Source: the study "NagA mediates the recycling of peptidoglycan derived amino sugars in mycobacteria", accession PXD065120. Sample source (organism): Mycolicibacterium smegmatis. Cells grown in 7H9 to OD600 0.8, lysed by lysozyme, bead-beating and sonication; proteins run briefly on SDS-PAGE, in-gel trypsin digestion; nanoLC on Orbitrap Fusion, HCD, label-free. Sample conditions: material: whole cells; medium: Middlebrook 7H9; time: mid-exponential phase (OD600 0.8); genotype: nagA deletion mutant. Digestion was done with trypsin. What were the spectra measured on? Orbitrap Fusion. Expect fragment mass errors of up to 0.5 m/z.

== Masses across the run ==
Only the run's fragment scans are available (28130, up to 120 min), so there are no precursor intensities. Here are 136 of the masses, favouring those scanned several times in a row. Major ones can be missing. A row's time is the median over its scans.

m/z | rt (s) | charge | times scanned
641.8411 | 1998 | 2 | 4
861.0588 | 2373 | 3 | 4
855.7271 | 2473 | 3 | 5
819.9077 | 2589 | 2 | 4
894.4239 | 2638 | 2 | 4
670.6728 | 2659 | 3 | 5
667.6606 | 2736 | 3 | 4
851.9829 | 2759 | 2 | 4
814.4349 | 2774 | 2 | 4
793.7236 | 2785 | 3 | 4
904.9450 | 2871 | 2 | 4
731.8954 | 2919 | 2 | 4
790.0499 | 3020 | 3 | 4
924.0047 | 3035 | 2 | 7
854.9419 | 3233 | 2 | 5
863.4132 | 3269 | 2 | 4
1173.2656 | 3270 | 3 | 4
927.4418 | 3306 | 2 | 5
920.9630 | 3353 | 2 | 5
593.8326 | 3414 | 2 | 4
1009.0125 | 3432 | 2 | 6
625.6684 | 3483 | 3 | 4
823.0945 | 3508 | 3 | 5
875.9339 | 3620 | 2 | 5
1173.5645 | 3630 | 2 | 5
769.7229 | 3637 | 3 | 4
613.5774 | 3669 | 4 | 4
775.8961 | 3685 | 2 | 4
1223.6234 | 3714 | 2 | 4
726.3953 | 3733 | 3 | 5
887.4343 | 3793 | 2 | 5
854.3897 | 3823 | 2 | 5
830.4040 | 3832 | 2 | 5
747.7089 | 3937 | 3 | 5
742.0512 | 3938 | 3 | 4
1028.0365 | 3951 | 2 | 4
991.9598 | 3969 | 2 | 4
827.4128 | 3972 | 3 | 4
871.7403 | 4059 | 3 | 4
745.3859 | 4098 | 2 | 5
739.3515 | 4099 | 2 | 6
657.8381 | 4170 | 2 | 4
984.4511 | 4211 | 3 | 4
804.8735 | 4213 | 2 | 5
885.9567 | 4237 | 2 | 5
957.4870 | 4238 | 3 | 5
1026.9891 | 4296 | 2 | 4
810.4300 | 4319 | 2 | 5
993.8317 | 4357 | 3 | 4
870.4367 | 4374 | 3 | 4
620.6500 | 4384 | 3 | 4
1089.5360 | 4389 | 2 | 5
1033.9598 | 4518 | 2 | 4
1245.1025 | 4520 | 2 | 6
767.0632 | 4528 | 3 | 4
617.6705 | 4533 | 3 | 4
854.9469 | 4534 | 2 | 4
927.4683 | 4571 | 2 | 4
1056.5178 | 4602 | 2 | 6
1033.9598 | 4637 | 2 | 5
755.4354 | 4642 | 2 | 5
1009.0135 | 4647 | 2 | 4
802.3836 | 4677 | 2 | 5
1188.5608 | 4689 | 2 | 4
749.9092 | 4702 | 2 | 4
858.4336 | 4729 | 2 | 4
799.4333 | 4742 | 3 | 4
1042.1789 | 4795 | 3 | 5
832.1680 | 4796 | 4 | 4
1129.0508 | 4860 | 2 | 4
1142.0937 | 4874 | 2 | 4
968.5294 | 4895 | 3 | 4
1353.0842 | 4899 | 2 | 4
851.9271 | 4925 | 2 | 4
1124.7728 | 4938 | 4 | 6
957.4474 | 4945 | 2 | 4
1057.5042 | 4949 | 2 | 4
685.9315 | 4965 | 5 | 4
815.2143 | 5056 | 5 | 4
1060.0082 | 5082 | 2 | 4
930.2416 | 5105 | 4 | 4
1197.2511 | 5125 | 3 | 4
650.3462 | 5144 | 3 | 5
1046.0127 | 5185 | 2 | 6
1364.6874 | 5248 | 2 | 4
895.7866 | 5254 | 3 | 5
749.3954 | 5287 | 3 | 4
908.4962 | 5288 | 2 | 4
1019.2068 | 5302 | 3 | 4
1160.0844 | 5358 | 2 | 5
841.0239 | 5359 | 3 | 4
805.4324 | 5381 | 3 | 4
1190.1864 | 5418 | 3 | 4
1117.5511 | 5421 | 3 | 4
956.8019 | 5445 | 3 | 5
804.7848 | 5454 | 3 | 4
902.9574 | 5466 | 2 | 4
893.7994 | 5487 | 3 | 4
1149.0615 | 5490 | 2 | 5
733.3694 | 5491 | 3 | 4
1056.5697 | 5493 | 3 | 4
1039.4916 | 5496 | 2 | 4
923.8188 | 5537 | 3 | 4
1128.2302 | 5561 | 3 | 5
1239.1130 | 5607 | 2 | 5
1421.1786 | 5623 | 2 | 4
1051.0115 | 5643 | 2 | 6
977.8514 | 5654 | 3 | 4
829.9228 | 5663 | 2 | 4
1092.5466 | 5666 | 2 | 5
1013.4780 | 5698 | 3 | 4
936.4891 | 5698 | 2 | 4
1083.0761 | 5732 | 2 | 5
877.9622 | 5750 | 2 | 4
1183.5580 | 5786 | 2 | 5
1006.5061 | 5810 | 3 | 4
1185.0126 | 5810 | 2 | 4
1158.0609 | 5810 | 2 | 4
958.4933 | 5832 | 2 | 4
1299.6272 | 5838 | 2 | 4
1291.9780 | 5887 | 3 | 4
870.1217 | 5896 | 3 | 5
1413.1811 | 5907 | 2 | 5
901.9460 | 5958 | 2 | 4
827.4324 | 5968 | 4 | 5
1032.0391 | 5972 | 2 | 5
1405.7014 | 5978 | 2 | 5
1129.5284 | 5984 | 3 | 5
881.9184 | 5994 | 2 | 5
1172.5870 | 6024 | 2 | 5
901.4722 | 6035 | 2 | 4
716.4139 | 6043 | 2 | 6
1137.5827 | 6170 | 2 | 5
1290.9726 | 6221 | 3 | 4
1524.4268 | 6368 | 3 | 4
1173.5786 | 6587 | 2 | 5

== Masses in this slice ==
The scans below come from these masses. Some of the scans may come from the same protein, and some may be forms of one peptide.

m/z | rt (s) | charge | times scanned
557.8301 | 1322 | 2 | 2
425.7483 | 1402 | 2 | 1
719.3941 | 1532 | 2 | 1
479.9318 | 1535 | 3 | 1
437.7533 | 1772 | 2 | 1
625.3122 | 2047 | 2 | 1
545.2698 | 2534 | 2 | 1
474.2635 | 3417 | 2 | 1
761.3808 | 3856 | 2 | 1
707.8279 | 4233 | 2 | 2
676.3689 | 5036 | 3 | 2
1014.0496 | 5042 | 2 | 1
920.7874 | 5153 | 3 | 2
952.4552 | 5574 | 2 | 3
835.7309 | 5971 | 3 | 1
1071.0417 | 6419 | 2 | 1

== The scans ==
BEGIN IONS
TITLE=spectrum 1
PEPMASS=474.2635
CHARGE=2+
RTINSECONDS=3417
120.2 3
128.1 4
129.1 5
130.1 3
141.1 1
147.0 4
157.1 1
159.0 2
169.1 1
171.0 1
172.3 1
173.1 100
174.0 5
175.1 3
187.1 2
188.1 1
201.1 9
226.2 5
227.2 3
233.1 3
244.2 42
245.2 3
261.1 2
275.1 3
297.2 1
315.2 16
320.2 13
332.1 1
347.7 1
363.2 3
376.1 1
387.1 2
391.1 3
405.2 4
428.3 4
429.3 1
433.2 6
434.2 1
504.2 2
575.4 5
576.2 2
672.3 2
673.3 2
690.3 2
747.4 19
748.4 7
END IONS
Assignments:
- a2, 173.1
- y2, 244.2
- y7, 747.4
- y3, 315.2
- b2, 201.1
- y7+i, 748.4
- y1-H2O, 129.1
- y2-H2O, 226.2
- y5, 575.4
- y1, 147.0
- y4, 428.3
- imm(F), 120.2
- y6, 690.3
- y4+i, 429.3
Call: SLGDFIAPK (99%)
Protein: Methionine synthase (metH, A0QZX6)

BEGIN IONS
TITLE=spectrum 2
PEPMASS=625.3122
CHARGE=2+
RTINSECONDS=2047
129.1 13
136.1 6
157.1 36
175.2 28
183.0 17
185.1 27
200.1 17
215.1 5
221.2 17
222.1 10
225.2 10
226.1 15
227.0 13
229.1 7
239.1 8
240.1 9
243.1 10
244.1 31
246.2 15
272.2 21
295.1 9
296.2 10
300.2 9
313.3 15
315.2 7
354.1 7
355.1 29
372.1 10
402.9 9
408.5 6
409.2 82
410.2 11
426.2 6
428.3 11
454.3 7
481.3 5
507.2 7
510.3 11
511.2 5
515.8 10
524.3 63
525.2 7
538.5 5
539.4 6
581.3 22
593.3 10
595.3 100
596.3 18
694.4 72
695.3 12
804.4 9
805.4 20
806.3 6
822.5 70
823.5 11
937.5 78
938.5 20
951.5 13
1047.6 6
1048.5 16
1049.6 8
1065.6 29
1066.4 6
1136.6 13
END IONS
Assignments:
- y5, 595.3
- y3, 409.2
- y8, 937.5
- y6, 694.4
- y7, 822.5
- y4, 524.3
- a2 or y1-H2O, 157.1
- y9, 1065.6
- y1, 175.2
- b2, 185.1
- y7-NH3, 805.4
- y8+i, 938.5
- y5+i, 596.3
- y9-NH3, 1048.5
- b3, 313.3
- y2, 246.2
- y10, 1136.6
- y6+i, 695.3
- y7+i, 823.5
- b4, 428.3
- b3-NH3, 296.2
- b3-H2O, 295.1
- y7-H2O^2, 402.9
- y9-NH3+i, 1049.6
- y2-NH3, 229.1
- y4-NH3, 507.2
- y4+i, 525.2
- b5-NH3, 539.4
- imm(Y), 136.1
- y7-NH3+i, 806.3
- y9+i, 1066.4
- b5-H2O, 538.5
Call: LAQDQVADYAR (99%)
Protein: Methionine synthase (metH, A0QZX6)

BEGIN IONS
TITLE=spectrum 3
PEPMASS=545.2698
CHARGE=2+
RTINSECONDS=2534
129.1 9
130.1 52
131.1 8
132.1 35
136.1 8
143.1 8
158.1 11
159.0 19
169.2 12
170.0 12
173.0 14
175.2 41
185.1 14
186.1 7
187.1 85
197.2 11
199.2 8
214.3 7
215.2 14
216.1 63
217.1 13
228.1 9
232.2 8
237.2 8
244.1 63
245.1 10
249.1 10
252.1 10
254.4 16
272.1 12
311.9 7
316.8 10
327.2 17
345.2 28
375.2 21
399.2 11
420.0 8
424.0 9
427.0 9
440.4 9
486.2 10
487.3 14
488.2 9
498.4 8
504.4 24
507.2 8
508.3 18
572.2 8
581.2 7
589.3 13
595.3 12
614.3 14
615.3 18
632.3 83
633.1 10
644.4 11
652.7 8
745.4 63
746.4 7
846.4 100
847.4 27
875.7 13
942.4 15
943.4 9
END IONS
Assignments:
- y7, 846.4
- y5, 632.3
- b2, 244.1
- a2, 216.1
- y6, 745.4
- y1, 175.2
- b3, 345.2
- y7+i, 847.4
- y4, 504.4
- y3, 375.2
- imm(W), 159.0
- y5-NH3, 615.3
- b3-H2O, 327.2
- y5-H2O, 614.3
- y1-NH3, 158.1
- y4-H2O, 486.2
- y5^2, 316.8
- y5+i, 633.1
- y6+i, 746.4
Call: GWTLQEAER (99%)
Protein: Methionine synthase (metH, A0QZX6)

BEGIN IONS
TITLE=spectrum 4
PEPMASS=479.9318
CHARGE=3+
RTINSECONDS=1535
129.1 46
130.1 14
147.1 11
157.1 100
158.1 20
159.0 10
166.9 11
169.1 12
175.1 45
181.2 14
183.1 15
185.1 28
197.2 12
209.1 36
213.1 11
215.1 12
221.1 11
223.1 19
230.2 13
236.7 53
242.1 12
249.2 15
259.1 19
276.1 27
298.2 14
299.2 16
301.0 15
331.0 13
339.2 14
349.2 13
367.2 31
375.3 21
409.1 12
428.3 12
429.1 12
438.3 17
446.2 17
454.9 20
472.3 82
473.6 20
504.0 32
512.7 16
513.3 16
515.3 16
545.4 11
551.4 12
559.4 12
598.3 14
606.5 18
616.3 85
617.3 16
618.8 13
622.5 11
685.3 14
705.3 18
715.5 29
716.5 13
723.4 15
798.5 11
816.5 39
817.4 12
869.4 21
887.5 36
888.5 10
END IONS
Assignments:
- a2 or y1-H2O, 157.1
- y6, 616.3
- y4, 472.3
- y4^2, 236.7
- y1, 175.1
- y8, 816.5
- y9, 887.5
- y7, 715.5
- b2, 185.1
- y2 or b5^2, 276.1
- y3, 375.3
- y2-NH3, 259.1
- b7-H2O, 705.3
- y6+i, 617.3
- y10^2, 512.7
- b7, 723.4
- y6-H2O, 598.3
- y7+i, 716.5
- b5, 551.4
- y5, 559.4
- y8+i, 817.4
- y9+i, 888.5
Call: ALTQHATVGSPVTR (99%)
Protein: 1,4-alpha-glucan branching enzyme (MSMEG_2349, A0QUV4)

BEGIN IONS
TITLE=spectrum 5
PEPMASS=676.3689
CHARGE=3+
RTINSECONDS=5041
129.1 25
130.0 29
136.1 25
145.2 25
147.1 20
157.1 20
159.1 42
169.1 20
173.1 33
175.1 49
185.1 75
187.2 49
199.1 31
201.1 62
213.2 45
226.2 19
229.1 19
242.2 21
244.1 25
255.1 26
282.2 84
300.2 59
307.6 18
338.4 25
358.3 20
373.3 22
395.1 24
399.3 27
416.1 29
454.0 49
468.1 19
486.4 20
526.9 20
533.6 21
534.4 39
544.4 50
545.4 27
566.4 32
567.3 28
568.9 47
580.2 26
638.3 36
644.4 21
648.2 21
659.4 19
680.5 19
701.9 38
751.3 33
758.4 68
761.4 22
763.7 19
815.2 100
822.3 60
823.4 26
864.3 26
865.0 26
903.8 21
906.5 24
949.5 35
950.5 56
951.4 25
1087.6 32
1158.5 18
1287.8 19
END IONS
Assignments:
- y14^2, 815.2
- b3-H2O, 282.2
- y13^2, 758.4
- y7, 822.3
- b3, 300.2
- y8, 950.5
- y9^2, 544.4
- y1, 175.1
- b2, 187.2
- a2, 159.1
- y12^2, 701.9
- y5, 638.3
- y6, 751.3
- y9, 1087.6
- y4, 567.3
- b4, 399.3
- y10^2, 580.2
- y15^2, 864.3
- y7+i, 823.4
- imm(Y), 136.1
- y8+i, 951.4
- y11^2, 644.4
- y1-H2O, 157.1
- b2-H2O, 169.1
- y10, 1158.5
Call: VSLVIIDEAHQAIAQTYR (99%)
Protein: Type III restriction enzyme (MSMEI_1204, I7F7X4)

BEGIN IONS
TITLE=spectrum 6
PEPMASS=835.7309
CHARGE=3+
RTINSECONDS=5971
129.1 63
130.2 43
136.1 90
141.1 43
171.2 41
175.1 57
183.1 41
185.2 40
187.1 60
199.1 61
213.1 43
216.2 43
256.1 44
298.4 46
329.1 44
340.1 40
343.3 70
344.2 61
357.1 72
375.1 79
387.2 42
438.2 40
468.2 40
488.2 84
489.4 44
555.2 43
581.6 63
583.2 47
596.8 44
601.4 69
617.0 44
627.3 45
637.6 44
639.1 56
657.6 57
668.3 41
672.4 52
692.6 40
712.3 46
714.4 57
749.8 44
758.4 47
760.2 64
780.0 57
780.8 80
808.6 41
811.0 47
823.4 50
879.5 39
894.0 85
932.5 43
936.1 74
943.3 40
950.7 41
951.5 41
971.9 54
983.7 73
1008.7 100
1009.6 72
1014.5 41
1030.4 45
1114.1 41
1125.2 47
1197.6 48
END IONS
Assignments:
- imm(Y), 136.1
- y4, 488.2
- y3, 375.1
- y5, 601.4
- y1, 175.1
- y6, 672.4
- y9, 1030.4
Call: TELWAYQPDEELDNEALIAER (90%)
Protein: Methionine synthase (metH, A0QZX6)

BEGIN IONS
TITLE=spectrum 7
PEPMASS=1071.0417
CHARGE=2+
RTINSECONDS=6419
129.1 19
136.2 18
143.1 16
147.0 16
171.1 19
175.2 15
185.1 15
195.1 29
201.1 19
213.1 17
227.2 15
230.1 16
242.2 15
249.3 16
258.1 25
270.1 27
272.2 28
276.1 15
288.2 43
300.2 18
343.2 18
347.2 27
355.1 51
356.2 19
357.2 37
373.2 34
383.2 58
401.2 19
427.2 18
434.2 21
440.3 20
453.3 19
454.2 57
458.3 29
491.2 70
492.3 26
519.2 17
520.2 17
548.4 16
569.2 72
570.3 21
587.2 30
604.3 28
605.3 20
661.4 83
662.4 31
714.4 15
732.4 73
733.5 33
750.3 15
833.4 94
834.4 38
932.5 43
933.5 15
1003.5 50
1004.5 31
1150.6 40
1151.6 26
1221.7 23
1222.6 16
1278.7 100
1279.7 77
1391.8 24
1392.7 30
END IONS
Assignments:
- y14, 1278.7
- y9, 833.4
- y7, 661.4
- y14+i, 1279.7
- y8, 732.4
- b6-H2O, 569.2
- y5, 491.2
- b4-H2O, 383.2
- b5-H2O, 454.2
- y11, 1003.5
- y10, 932.5
- b3, 288.2
- y12, 1150.6
- y9+i, 834.4
- a4, 373.2
- y8+i, 733.5
- y7+i, 662.4
- y11+i, 1004.5
- b6, 587.2
- y6, 604.3
- y3, 347.2
- b3-H2O, 270.1
- y5+i, 492.3
- y12+i, 1151.6
- y2-H2O, 258.1
- y15, 1391.8
- y13, 1221.7
- y4, 434.2
- b6-H2O+i, 570.3
- b4, 401.2
- y1-H2O, 129.1
- imm(Y), 136.2
- b2-H2O, 213.1
- y1, 147.0
- y13+i, 1222.6
- y2, 276.1
- b7, 750.3
- y10+i, 933.5
- y8-H2O, 714.4
Call: ETGLADYIGAFAVTAGLGSAEK (99%)
Protein: Methionine synthase (metH, A0QZX6)

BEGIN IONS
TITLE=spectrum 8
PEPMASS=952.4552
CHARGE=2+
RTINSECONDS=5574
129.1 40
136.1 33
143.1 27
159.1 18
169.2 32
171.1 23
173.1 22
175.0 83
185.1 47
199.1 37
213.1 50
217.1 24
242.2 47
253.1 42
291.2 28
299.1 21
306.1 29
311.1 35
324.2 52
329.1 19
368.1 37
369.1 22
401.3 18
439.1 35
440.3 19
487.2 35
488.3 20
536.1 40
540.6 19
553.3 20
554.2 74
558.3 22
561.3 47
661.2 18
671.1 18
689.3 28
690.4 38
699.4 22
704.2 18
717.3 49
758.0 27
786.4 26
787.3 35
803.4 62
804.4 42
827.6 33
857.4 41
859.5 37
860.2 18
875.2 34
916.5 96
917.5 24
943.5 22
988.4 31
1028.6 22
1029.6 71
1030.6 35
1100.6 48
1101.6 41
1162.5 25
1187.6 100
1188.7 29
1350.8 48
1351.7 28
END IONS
Assignments:
- y11, 1187.6
- y8, 916.5
- y1, 175.0
- b5, 554.2
- y9, 1029.6
- y7, 803.4
- b3, 324.2
- b6, 717.3
- y10, 1100.6
- y12, 1350.8
- y5, 561.3
- y10+i, 1101.6
- b5-H2O, 536.1
- y6, 690.4
- y15^2, 859.5
- b4, 439.1
- y9+i, 1030.6
- b8, 875.2
- imm(Y), 136.1
- b2-H2O, 169.2
- b9, 988.4
- b3-H2O, 306.1
- y11+i, 1188.7
- a6, 689.3
- y12+i, 1351.7
- y7-NH3 or b7-H2O, 786.4
- y8+i, 917.5
- p-H2O^2, 943.5
- b6-H2O, 699.4
- a2, 159.1
Call: ADHDDYSAILLESLADR (99%)
Protein: Methionine synthase (metH, A0QZX6)

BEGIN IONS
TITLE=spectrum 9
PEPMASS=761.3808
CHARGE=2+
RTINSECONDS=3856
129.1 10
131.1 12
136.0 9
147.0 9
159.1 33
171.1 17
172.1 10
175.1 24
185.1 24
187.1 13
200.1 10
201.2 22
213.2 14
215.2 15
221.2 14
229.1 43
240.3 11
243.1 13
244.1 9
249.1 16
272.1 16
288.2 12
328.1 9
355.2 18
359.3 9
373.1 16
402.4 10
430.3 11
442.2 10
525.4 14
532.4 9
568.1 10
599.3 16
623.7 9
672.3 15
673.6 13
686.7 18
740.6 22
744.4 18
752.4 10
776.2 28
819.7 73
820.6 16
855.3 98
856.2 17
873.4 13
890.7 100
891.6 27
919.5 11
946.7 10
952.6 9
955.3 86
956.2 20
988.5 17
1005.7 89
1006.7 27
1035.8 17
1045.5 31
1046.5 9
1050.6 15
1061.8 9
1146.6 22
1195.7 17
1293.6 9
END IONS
Assignments:
- b2, 229.1
- y10, 1045.5
- y1, 175.1
- a2, 201.2
- y11, 1146.6
- y7, 744.4
- y9, 988.5
- y5-H2O, 525.4
- y8, 873.4
- y2, 288.2
- y4, 430.3
- p-H2O^2, 752.4
- y3, 359.3
- y10+i, 1046.5
- y12, 1293.6
Call: VEFTGDENSIAALR (99%)
Protein: Mycothiol-dependent maleylpyruvate isomerase metal-binding domain-containing protein (MSMEG_0703, A0QQC2)

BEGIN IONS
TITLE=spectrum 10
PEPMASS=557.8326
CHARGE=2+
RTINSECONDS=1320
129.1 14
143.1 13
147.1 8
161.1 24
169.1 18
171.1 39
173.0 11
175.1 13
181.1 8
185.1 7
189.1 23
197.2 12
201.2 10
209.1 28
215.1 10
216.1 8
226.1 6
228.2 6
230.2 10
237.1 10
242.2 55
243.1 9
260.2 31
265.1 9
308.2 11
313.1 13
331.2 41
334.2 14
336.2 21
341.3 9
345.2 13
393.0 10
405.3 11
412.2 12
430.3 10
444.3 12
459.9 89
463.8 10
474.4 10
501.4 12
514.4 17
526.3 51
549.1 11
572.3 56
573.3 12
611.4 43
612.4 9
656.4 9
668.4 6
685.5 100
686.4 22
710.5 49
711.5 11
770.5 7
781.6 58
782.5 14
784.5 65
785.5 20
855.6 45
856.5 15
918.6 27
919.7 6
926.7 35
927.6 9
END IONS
Assignments:
- y6, 685.5
- y7, 784.5
- y5, 572.3
- b3-H2O, 242.2
- y8, 855.6
- b4, 331.2
- b2-H2O, 171.1
- y9, 926.7
- b3, 260.2
- a2, 161.1
- b2, 189.1
- y6+i, 686.4
- y7+i, 785.5
- y8+i, 856.5
- y1-H2O, 129.1
- y3, 345.2
- b4-H2O, 313.1
- y5+i, 573.3
- b5-H2O, 412.2
- y4, 501.4
- p-H2O^2, 549.1
- y7^2, 393.0
- b5, 430.3
- y2-H2O, 230.2
- y9^2, 463.8
- y9+i, 927.6
- y1, 147.1
- b8, 770.5
- y6-NH3, 668.4
Call: TSAAVIARPTK (99%)
Protein: Type III restriction enzyme (MSMEI_1204, I7F7X4)

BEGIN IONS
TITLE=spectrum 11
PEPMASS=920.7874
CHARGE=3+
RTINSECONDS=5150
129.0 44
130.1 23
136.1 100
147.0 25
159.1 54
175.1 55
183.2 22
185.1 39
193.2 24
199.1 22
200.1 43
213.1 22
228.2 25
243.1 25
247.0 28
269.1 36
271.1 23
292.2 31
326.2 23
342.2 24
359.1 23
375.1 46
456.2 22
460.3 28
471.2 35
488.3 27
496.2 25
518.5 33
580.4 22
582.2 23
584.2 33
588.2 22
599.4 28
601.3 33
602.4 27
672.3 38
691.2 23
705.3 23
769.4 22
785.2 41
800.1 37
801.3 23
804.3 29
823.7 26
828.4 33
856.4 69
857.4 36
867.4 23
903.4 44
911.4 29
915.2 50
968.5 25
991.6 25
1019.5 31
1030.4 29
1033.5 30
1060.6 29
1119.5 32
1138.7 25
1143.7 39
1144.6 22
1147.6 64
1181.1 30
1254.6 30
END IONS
Compared with scan 6, the neutral mass is about 255.17 Da heavier. The peaks in common include scan 6's y1, y3, y4, y5, y6 and y9.
Assignments:
- imm(Y), 136.1
- b7, 856.4
- b9, 1147.6
- y1, 175.1
- imm(W), 159.1
- y3, 375.1
- b2^2, 129.0
- y10, 1143.7
- y6, 672.3
- b7+i, 857.4
- y5, 601.3
- b8, 1019.5
- y9, 1030.4
- b5, 599.4
- y4, 488.3
- a2, 228.2
- y7, 801.3
- y10+i, 1144.6
Call: VRTELWAYQPDEELDNEALIAER (99%)
Protein: Methionine synthase (metH, A0QZX6)

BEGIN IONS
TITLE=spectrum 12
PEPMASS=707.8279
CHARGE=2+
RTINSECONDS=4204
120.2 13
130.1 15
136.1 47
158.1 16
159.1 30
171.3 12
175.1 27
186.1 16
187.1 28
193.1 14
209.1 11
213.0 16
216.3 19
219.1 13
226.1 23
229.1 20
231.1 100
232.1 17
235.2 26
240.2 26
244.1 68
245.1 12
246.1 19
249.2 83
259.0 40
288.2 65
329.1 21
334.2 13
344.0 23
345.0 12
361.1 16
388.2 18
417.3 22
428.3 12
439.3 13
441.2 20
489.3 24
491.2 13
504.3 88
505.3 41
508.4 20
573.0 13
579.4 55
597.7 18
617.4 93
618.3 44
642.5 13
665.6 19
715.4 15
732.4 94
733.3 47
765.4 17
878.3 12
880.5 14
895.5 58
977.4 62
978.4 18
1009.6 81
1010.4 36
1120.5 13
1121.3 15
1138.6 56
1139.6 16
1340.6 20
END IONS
Assignments:
- y6, 732.4
- y5, 617.4
- y4, 504.3
- a2, 249.2
- y8, 1009.6
- y2, 288.2
- y7, 895.5
- y9, 1138.6
- imm(Y), 136.1
- y6+i, 733.3
- y5+i, 618.3
- b2-H2O, 259.0
- y8+i, 1010.4
- y1, 175.1
- y3, 417.3
- b3-H2O, 388.2
- y9+i, 1139.6
- y1-NH3, 158.1
- y6-NH3, 715.4
- imm(F), 120.2
Call: EFENYDLSELR (99%)
Protein: Methionine synthase (metH, A0QZX6)

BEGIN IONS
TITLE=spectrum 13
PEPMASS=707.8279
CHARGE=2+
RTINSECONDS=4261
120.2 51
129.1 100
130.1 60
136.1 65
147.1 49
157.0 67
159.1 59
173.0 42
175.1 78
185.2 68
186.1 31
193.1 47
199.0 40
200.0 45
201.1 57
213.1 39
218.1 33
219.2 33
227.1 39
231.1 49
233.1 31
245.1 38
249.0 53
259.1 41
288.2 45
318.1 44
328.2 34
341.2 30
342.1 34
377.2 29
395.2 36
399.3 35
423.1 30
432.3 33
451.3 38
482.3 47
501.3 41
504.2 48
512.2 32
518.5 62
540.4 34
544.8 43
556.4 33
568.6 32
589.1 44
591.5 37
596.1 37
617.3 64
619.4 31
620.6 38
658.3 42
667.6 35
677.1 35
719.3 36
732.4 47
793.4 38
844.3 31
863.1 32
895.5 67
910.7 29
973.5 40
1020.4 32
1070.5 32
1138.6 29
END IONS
Same precursor as scan 12. Recurring here: scan 12's y1, y2, y4, y5, y6, y7 and y9.
Assignments:
- y1, 175.1
- y7, 895.5
- imm(Y), 136.1
- y5, 617.3
- imm(F), 120.2
- y4, 504.2
- y6, 732.4
- y2, 288.2
- b2-H2O, 259.1
- y9, 1138.6
Call: EFENYDLSELR (99%)
Protein: Methionine synthase (metH, A0QZX6)

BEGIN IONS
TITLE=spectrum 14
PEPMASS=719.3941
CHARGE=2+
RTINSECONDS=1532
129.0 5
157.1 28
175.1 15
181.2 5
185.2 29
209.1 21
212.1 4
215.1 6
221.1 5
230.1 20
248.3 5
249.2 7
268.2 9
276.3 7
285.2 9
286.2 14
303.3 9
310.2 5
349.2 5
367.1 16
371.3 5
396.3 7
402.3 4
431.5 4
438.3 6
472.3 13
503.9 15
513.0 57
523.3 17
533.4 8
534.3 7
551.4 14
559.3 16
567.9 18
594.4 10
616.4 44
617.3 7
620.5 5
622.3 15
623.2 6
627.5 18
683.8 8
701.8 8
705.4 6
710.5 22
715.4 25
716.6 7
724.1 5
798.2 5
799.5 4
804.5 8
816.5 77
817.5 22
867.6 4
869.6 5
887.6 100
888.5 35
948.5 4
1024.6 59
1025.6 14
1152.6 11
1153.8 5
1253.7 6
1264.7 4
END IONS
The same neutral mass as scan 4, in a different charge state and at about the same time. Recurring here: scan 4's y1, y4, y5, y6, y7, y8, y9 and y10^2.
Assignments:
- y9, 887.6
- y8, 816.5
- y10, 1024.6
- y10^2, 513.0
- y6, 616.4
- y9+i, 888.5
- b2, 185.2
- y1-H2O or a2, 157.1
- y7, 715.4
- p-H2O^2, 710.5
- y8+i, 817.5
- y11-H2O^2, 567.9
- y12^2, 627.5
- a5, 523.3
- y5, 559.3
- y10-H2O^2, 503.9
- y1, 175.1
- b6, 622.3
- b5, 551.4
- b3, 286.2
- y10+i, 1025.6
- y4, 472.3
- y11, 1152.6
- a6, 594.4
- b3-H2O, 268.2
- y13^2, 683.8
- b5-H2O, 533.4
- b8-H2O, 804.5
- b4-H2O, 396.3
- y6+i, 617.3
- y7+i, 716.6
- y2, 276.3
- b7-H2O, 705.4
- b6+i, 623.2
- y12, 1253.7
- y9-H2O, 869.6
- y7-H2O^2, 349.2
- y11+i, 1153.8
- y8-NH3, 799.5
- b10-H2O, 948.5
Call: ALTQHATVGSPVTR (99%)
Protein: 1,4-alpha-glucan branching enzyme (MSMEG_2349, A0QUV4)

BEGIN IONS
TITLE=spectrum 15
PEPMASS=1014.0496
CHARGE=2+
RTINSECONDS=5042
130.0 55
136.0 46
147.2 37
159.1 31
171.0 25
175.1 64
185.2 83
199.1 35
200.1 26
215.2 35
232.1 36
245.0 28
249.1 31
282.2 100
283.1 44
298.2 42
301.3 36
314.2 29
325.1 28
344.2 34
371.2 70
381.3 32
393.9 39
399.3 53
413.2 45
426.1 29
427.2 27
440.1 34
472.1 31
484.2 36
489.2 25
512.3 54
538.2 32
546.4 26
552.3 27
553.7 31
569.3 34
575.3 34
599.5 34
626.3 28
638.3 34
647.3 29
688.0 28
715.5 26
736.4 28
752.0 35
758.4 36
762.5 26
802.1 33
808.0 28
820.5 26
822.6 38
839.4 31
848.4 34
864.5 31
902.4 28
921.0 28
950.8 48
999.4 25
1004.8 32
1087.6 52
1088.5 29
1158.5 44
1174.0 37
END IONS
The same neutral mass as scan 5, at another charge and at about the same time. Recurring here: that scan's b4, y1, y5, y7, y9, y10, y13^2 and y15^2.
Assignments:
- b3-H2O, 282.2
- y1, 175.1
- b5, 512.3
- b4, 399.3
- y9, 1087.6
- imm(Y), 136.0
- y10, 1158.5
- y7, 822.6
- y13^2, 758.4
- y5, 638.3
- p-H2O^2, 1004.8
- b4-H2O, 381.3
- a2, 159.1
- y15^2, 864.5
- y9+i, 1088.5
- y16^2, 921.0
Call: VSLVIIDEAHQAIAQTYR (99%)
Protein: Type III restriction enzyme (MSMEI_1204, I7F7X4)

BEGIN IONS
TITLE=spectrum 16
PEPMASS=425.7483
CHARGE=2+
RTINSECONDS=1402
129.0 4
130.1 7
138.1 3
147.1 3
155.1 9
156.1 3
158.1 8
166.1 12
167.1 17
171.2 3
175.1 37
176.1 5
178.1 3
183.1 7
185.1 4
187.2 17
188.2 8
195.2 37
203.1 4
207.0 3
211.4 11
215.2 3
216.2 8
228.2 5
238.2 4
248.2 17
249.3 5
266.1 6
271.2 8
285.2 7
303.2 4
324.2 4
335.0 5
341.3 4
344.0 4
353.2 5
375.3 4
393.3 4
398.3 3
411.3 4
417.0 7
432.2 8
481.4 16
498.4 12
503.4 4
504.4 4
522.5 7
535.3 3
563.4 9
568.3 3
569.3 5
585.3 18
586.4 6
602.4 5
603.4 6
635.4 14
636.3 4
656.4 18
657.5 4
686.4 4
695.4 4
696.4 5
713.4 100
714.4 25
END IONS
Assignments:
- y7, 713.4
- y1, 175.1
- b2, 195.2
- y7+i, 714.4
- y5, 585.3
- y6, 656.4
- a2, 167.1
- b3-H2O, 248.2
- y4-NH3, 481.4
- y4, 498.4
- b6, 563.4
- y2-NH3, 271.2
- y1-NH3, 158.1
- b5-H2O, 432.2
- b3, 266.1
- y5+i, 586.4
- b4, 353.2
- y7-NH3, 696.4
- y6+i, 657.5
- y7-H2O, 695.4
- a3, 238.2
- y5-NH3, 568.3
- a6, 535.3
Call: HGASPLLR (99%)
Protein: 1,4-alpha-glucan branching enzyme (MSMEG_2349, A0QUV4)

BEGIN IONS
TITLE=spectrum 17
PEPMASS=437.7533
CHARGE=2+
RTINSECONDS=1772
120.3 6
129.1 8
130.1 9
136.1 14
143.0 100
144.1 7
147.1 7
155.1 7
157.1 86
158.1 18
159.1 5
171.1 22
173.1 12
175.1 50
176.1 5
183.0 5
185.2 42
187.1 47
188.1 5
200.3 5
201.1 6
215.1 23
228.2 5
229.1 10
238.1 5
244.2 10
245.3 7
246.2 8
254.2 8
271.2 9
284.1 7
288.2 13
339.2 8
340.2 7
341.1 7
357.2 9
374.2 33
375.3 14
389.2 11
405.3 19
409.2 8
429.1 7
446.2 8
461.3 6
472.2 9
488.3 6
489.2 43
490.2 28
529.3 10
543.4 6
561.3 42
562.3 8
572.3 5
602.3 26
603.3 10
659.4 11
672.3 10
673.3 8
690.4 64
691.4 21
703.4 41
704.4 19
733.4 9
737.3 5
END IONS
Assignments:
- a2, 157.1
- y6, 690.4
- y1, 175.1
- y5, 561.3
- b2, 185.2
- y6+i, 691.4
- y2, 288.2
- y3, 389.2
- y6-H2O or a7, 672.3
- a4, 357.2
- y2-NH3, 271.2
- y4-H2O, 472.2
- y5+i, 562.3
- y5-H2O, 543.4
Call: ALEATTLR (99%)
Protein: 1,4-alpha-glucan branching enzyme (MSMEG_2349, A0QUV4)

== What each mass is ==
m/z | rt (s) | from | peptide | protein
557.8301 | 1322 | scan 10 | TSAAVIARPTK | Type III restriction enzyme (I7F7X4)
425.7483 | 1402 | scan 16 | HGASPLLR | 1,4-alpha-glucan branching enzyme (A0QUV4)
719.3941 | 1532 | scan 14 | ALTQHATVGSPVTR | 1,4-alpha-glucan branching enzyme (A0QUV4)
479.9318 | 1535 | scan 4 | ALTQHATVGSPVTR | 1,4-alpha-glucan branching enzyme (A0QUV4)
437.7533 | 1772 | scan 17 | ALEATTLR | 1,4-alpha-glucan branching enzyme (A0QUV4)
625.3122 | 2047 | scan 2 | LAQDQVADYAR | metH
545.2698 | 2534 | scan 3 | GWTLQEAER | metH
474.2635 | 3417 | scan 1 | SLGDFIAPK | metH
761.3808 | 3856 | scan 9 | VEFTGDENSIAALR | Mycothiol-dependent maleylpyruvate isomerase metal-binding domain-containing protein (A0QQC2)
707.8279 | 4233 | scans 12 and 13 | EFENYDLSELR | metH
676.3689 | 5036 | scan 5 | VSLVIIDEAHQAIAQTYR | Type III restriction enzyme (I7F7X4)
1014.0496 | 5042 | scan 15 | VSLVIIDEAHQAIAQTYR | Type III restriction enzyme (I7F7X4)
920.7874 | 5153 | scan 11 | VRTELWAYQPDEELDNEALIAER | metH
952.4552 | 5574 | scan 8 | ADHDDYSAILLESLADR | metH
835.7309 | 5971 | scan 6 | TELWAYQPDEELDNEALIAER | metH
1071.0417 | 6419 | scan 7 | ETGLADYIGAFAVTAGLGSAEK | metH

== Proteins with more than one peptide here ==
- Scans 1, 2, 3, 6, 7, 8, 11, 12 and 13: 8 peptides of Methionine synthase (metH, A0QZX6). These scans cover residues 949-959, 1060-1090, 1096-1112, 1125-1147, 1213-1223 and 1226-1234 of its 1246 residues.
- Scans 4, 14, 16 and 17: 3 peptides of 1,4-alpha-glucan branching enzyme (MSMEG_2349, A0QUV4). These scans cover residues 96-103, 132-139 and 419-432 of its 514 residues.
- Scans 5, 10 and 15: 2 peptides of Type III restriction enzyme (MSMEI_1204, I7F7X4). These scans cover residues 293-310 and 505-515 of its 566 residues.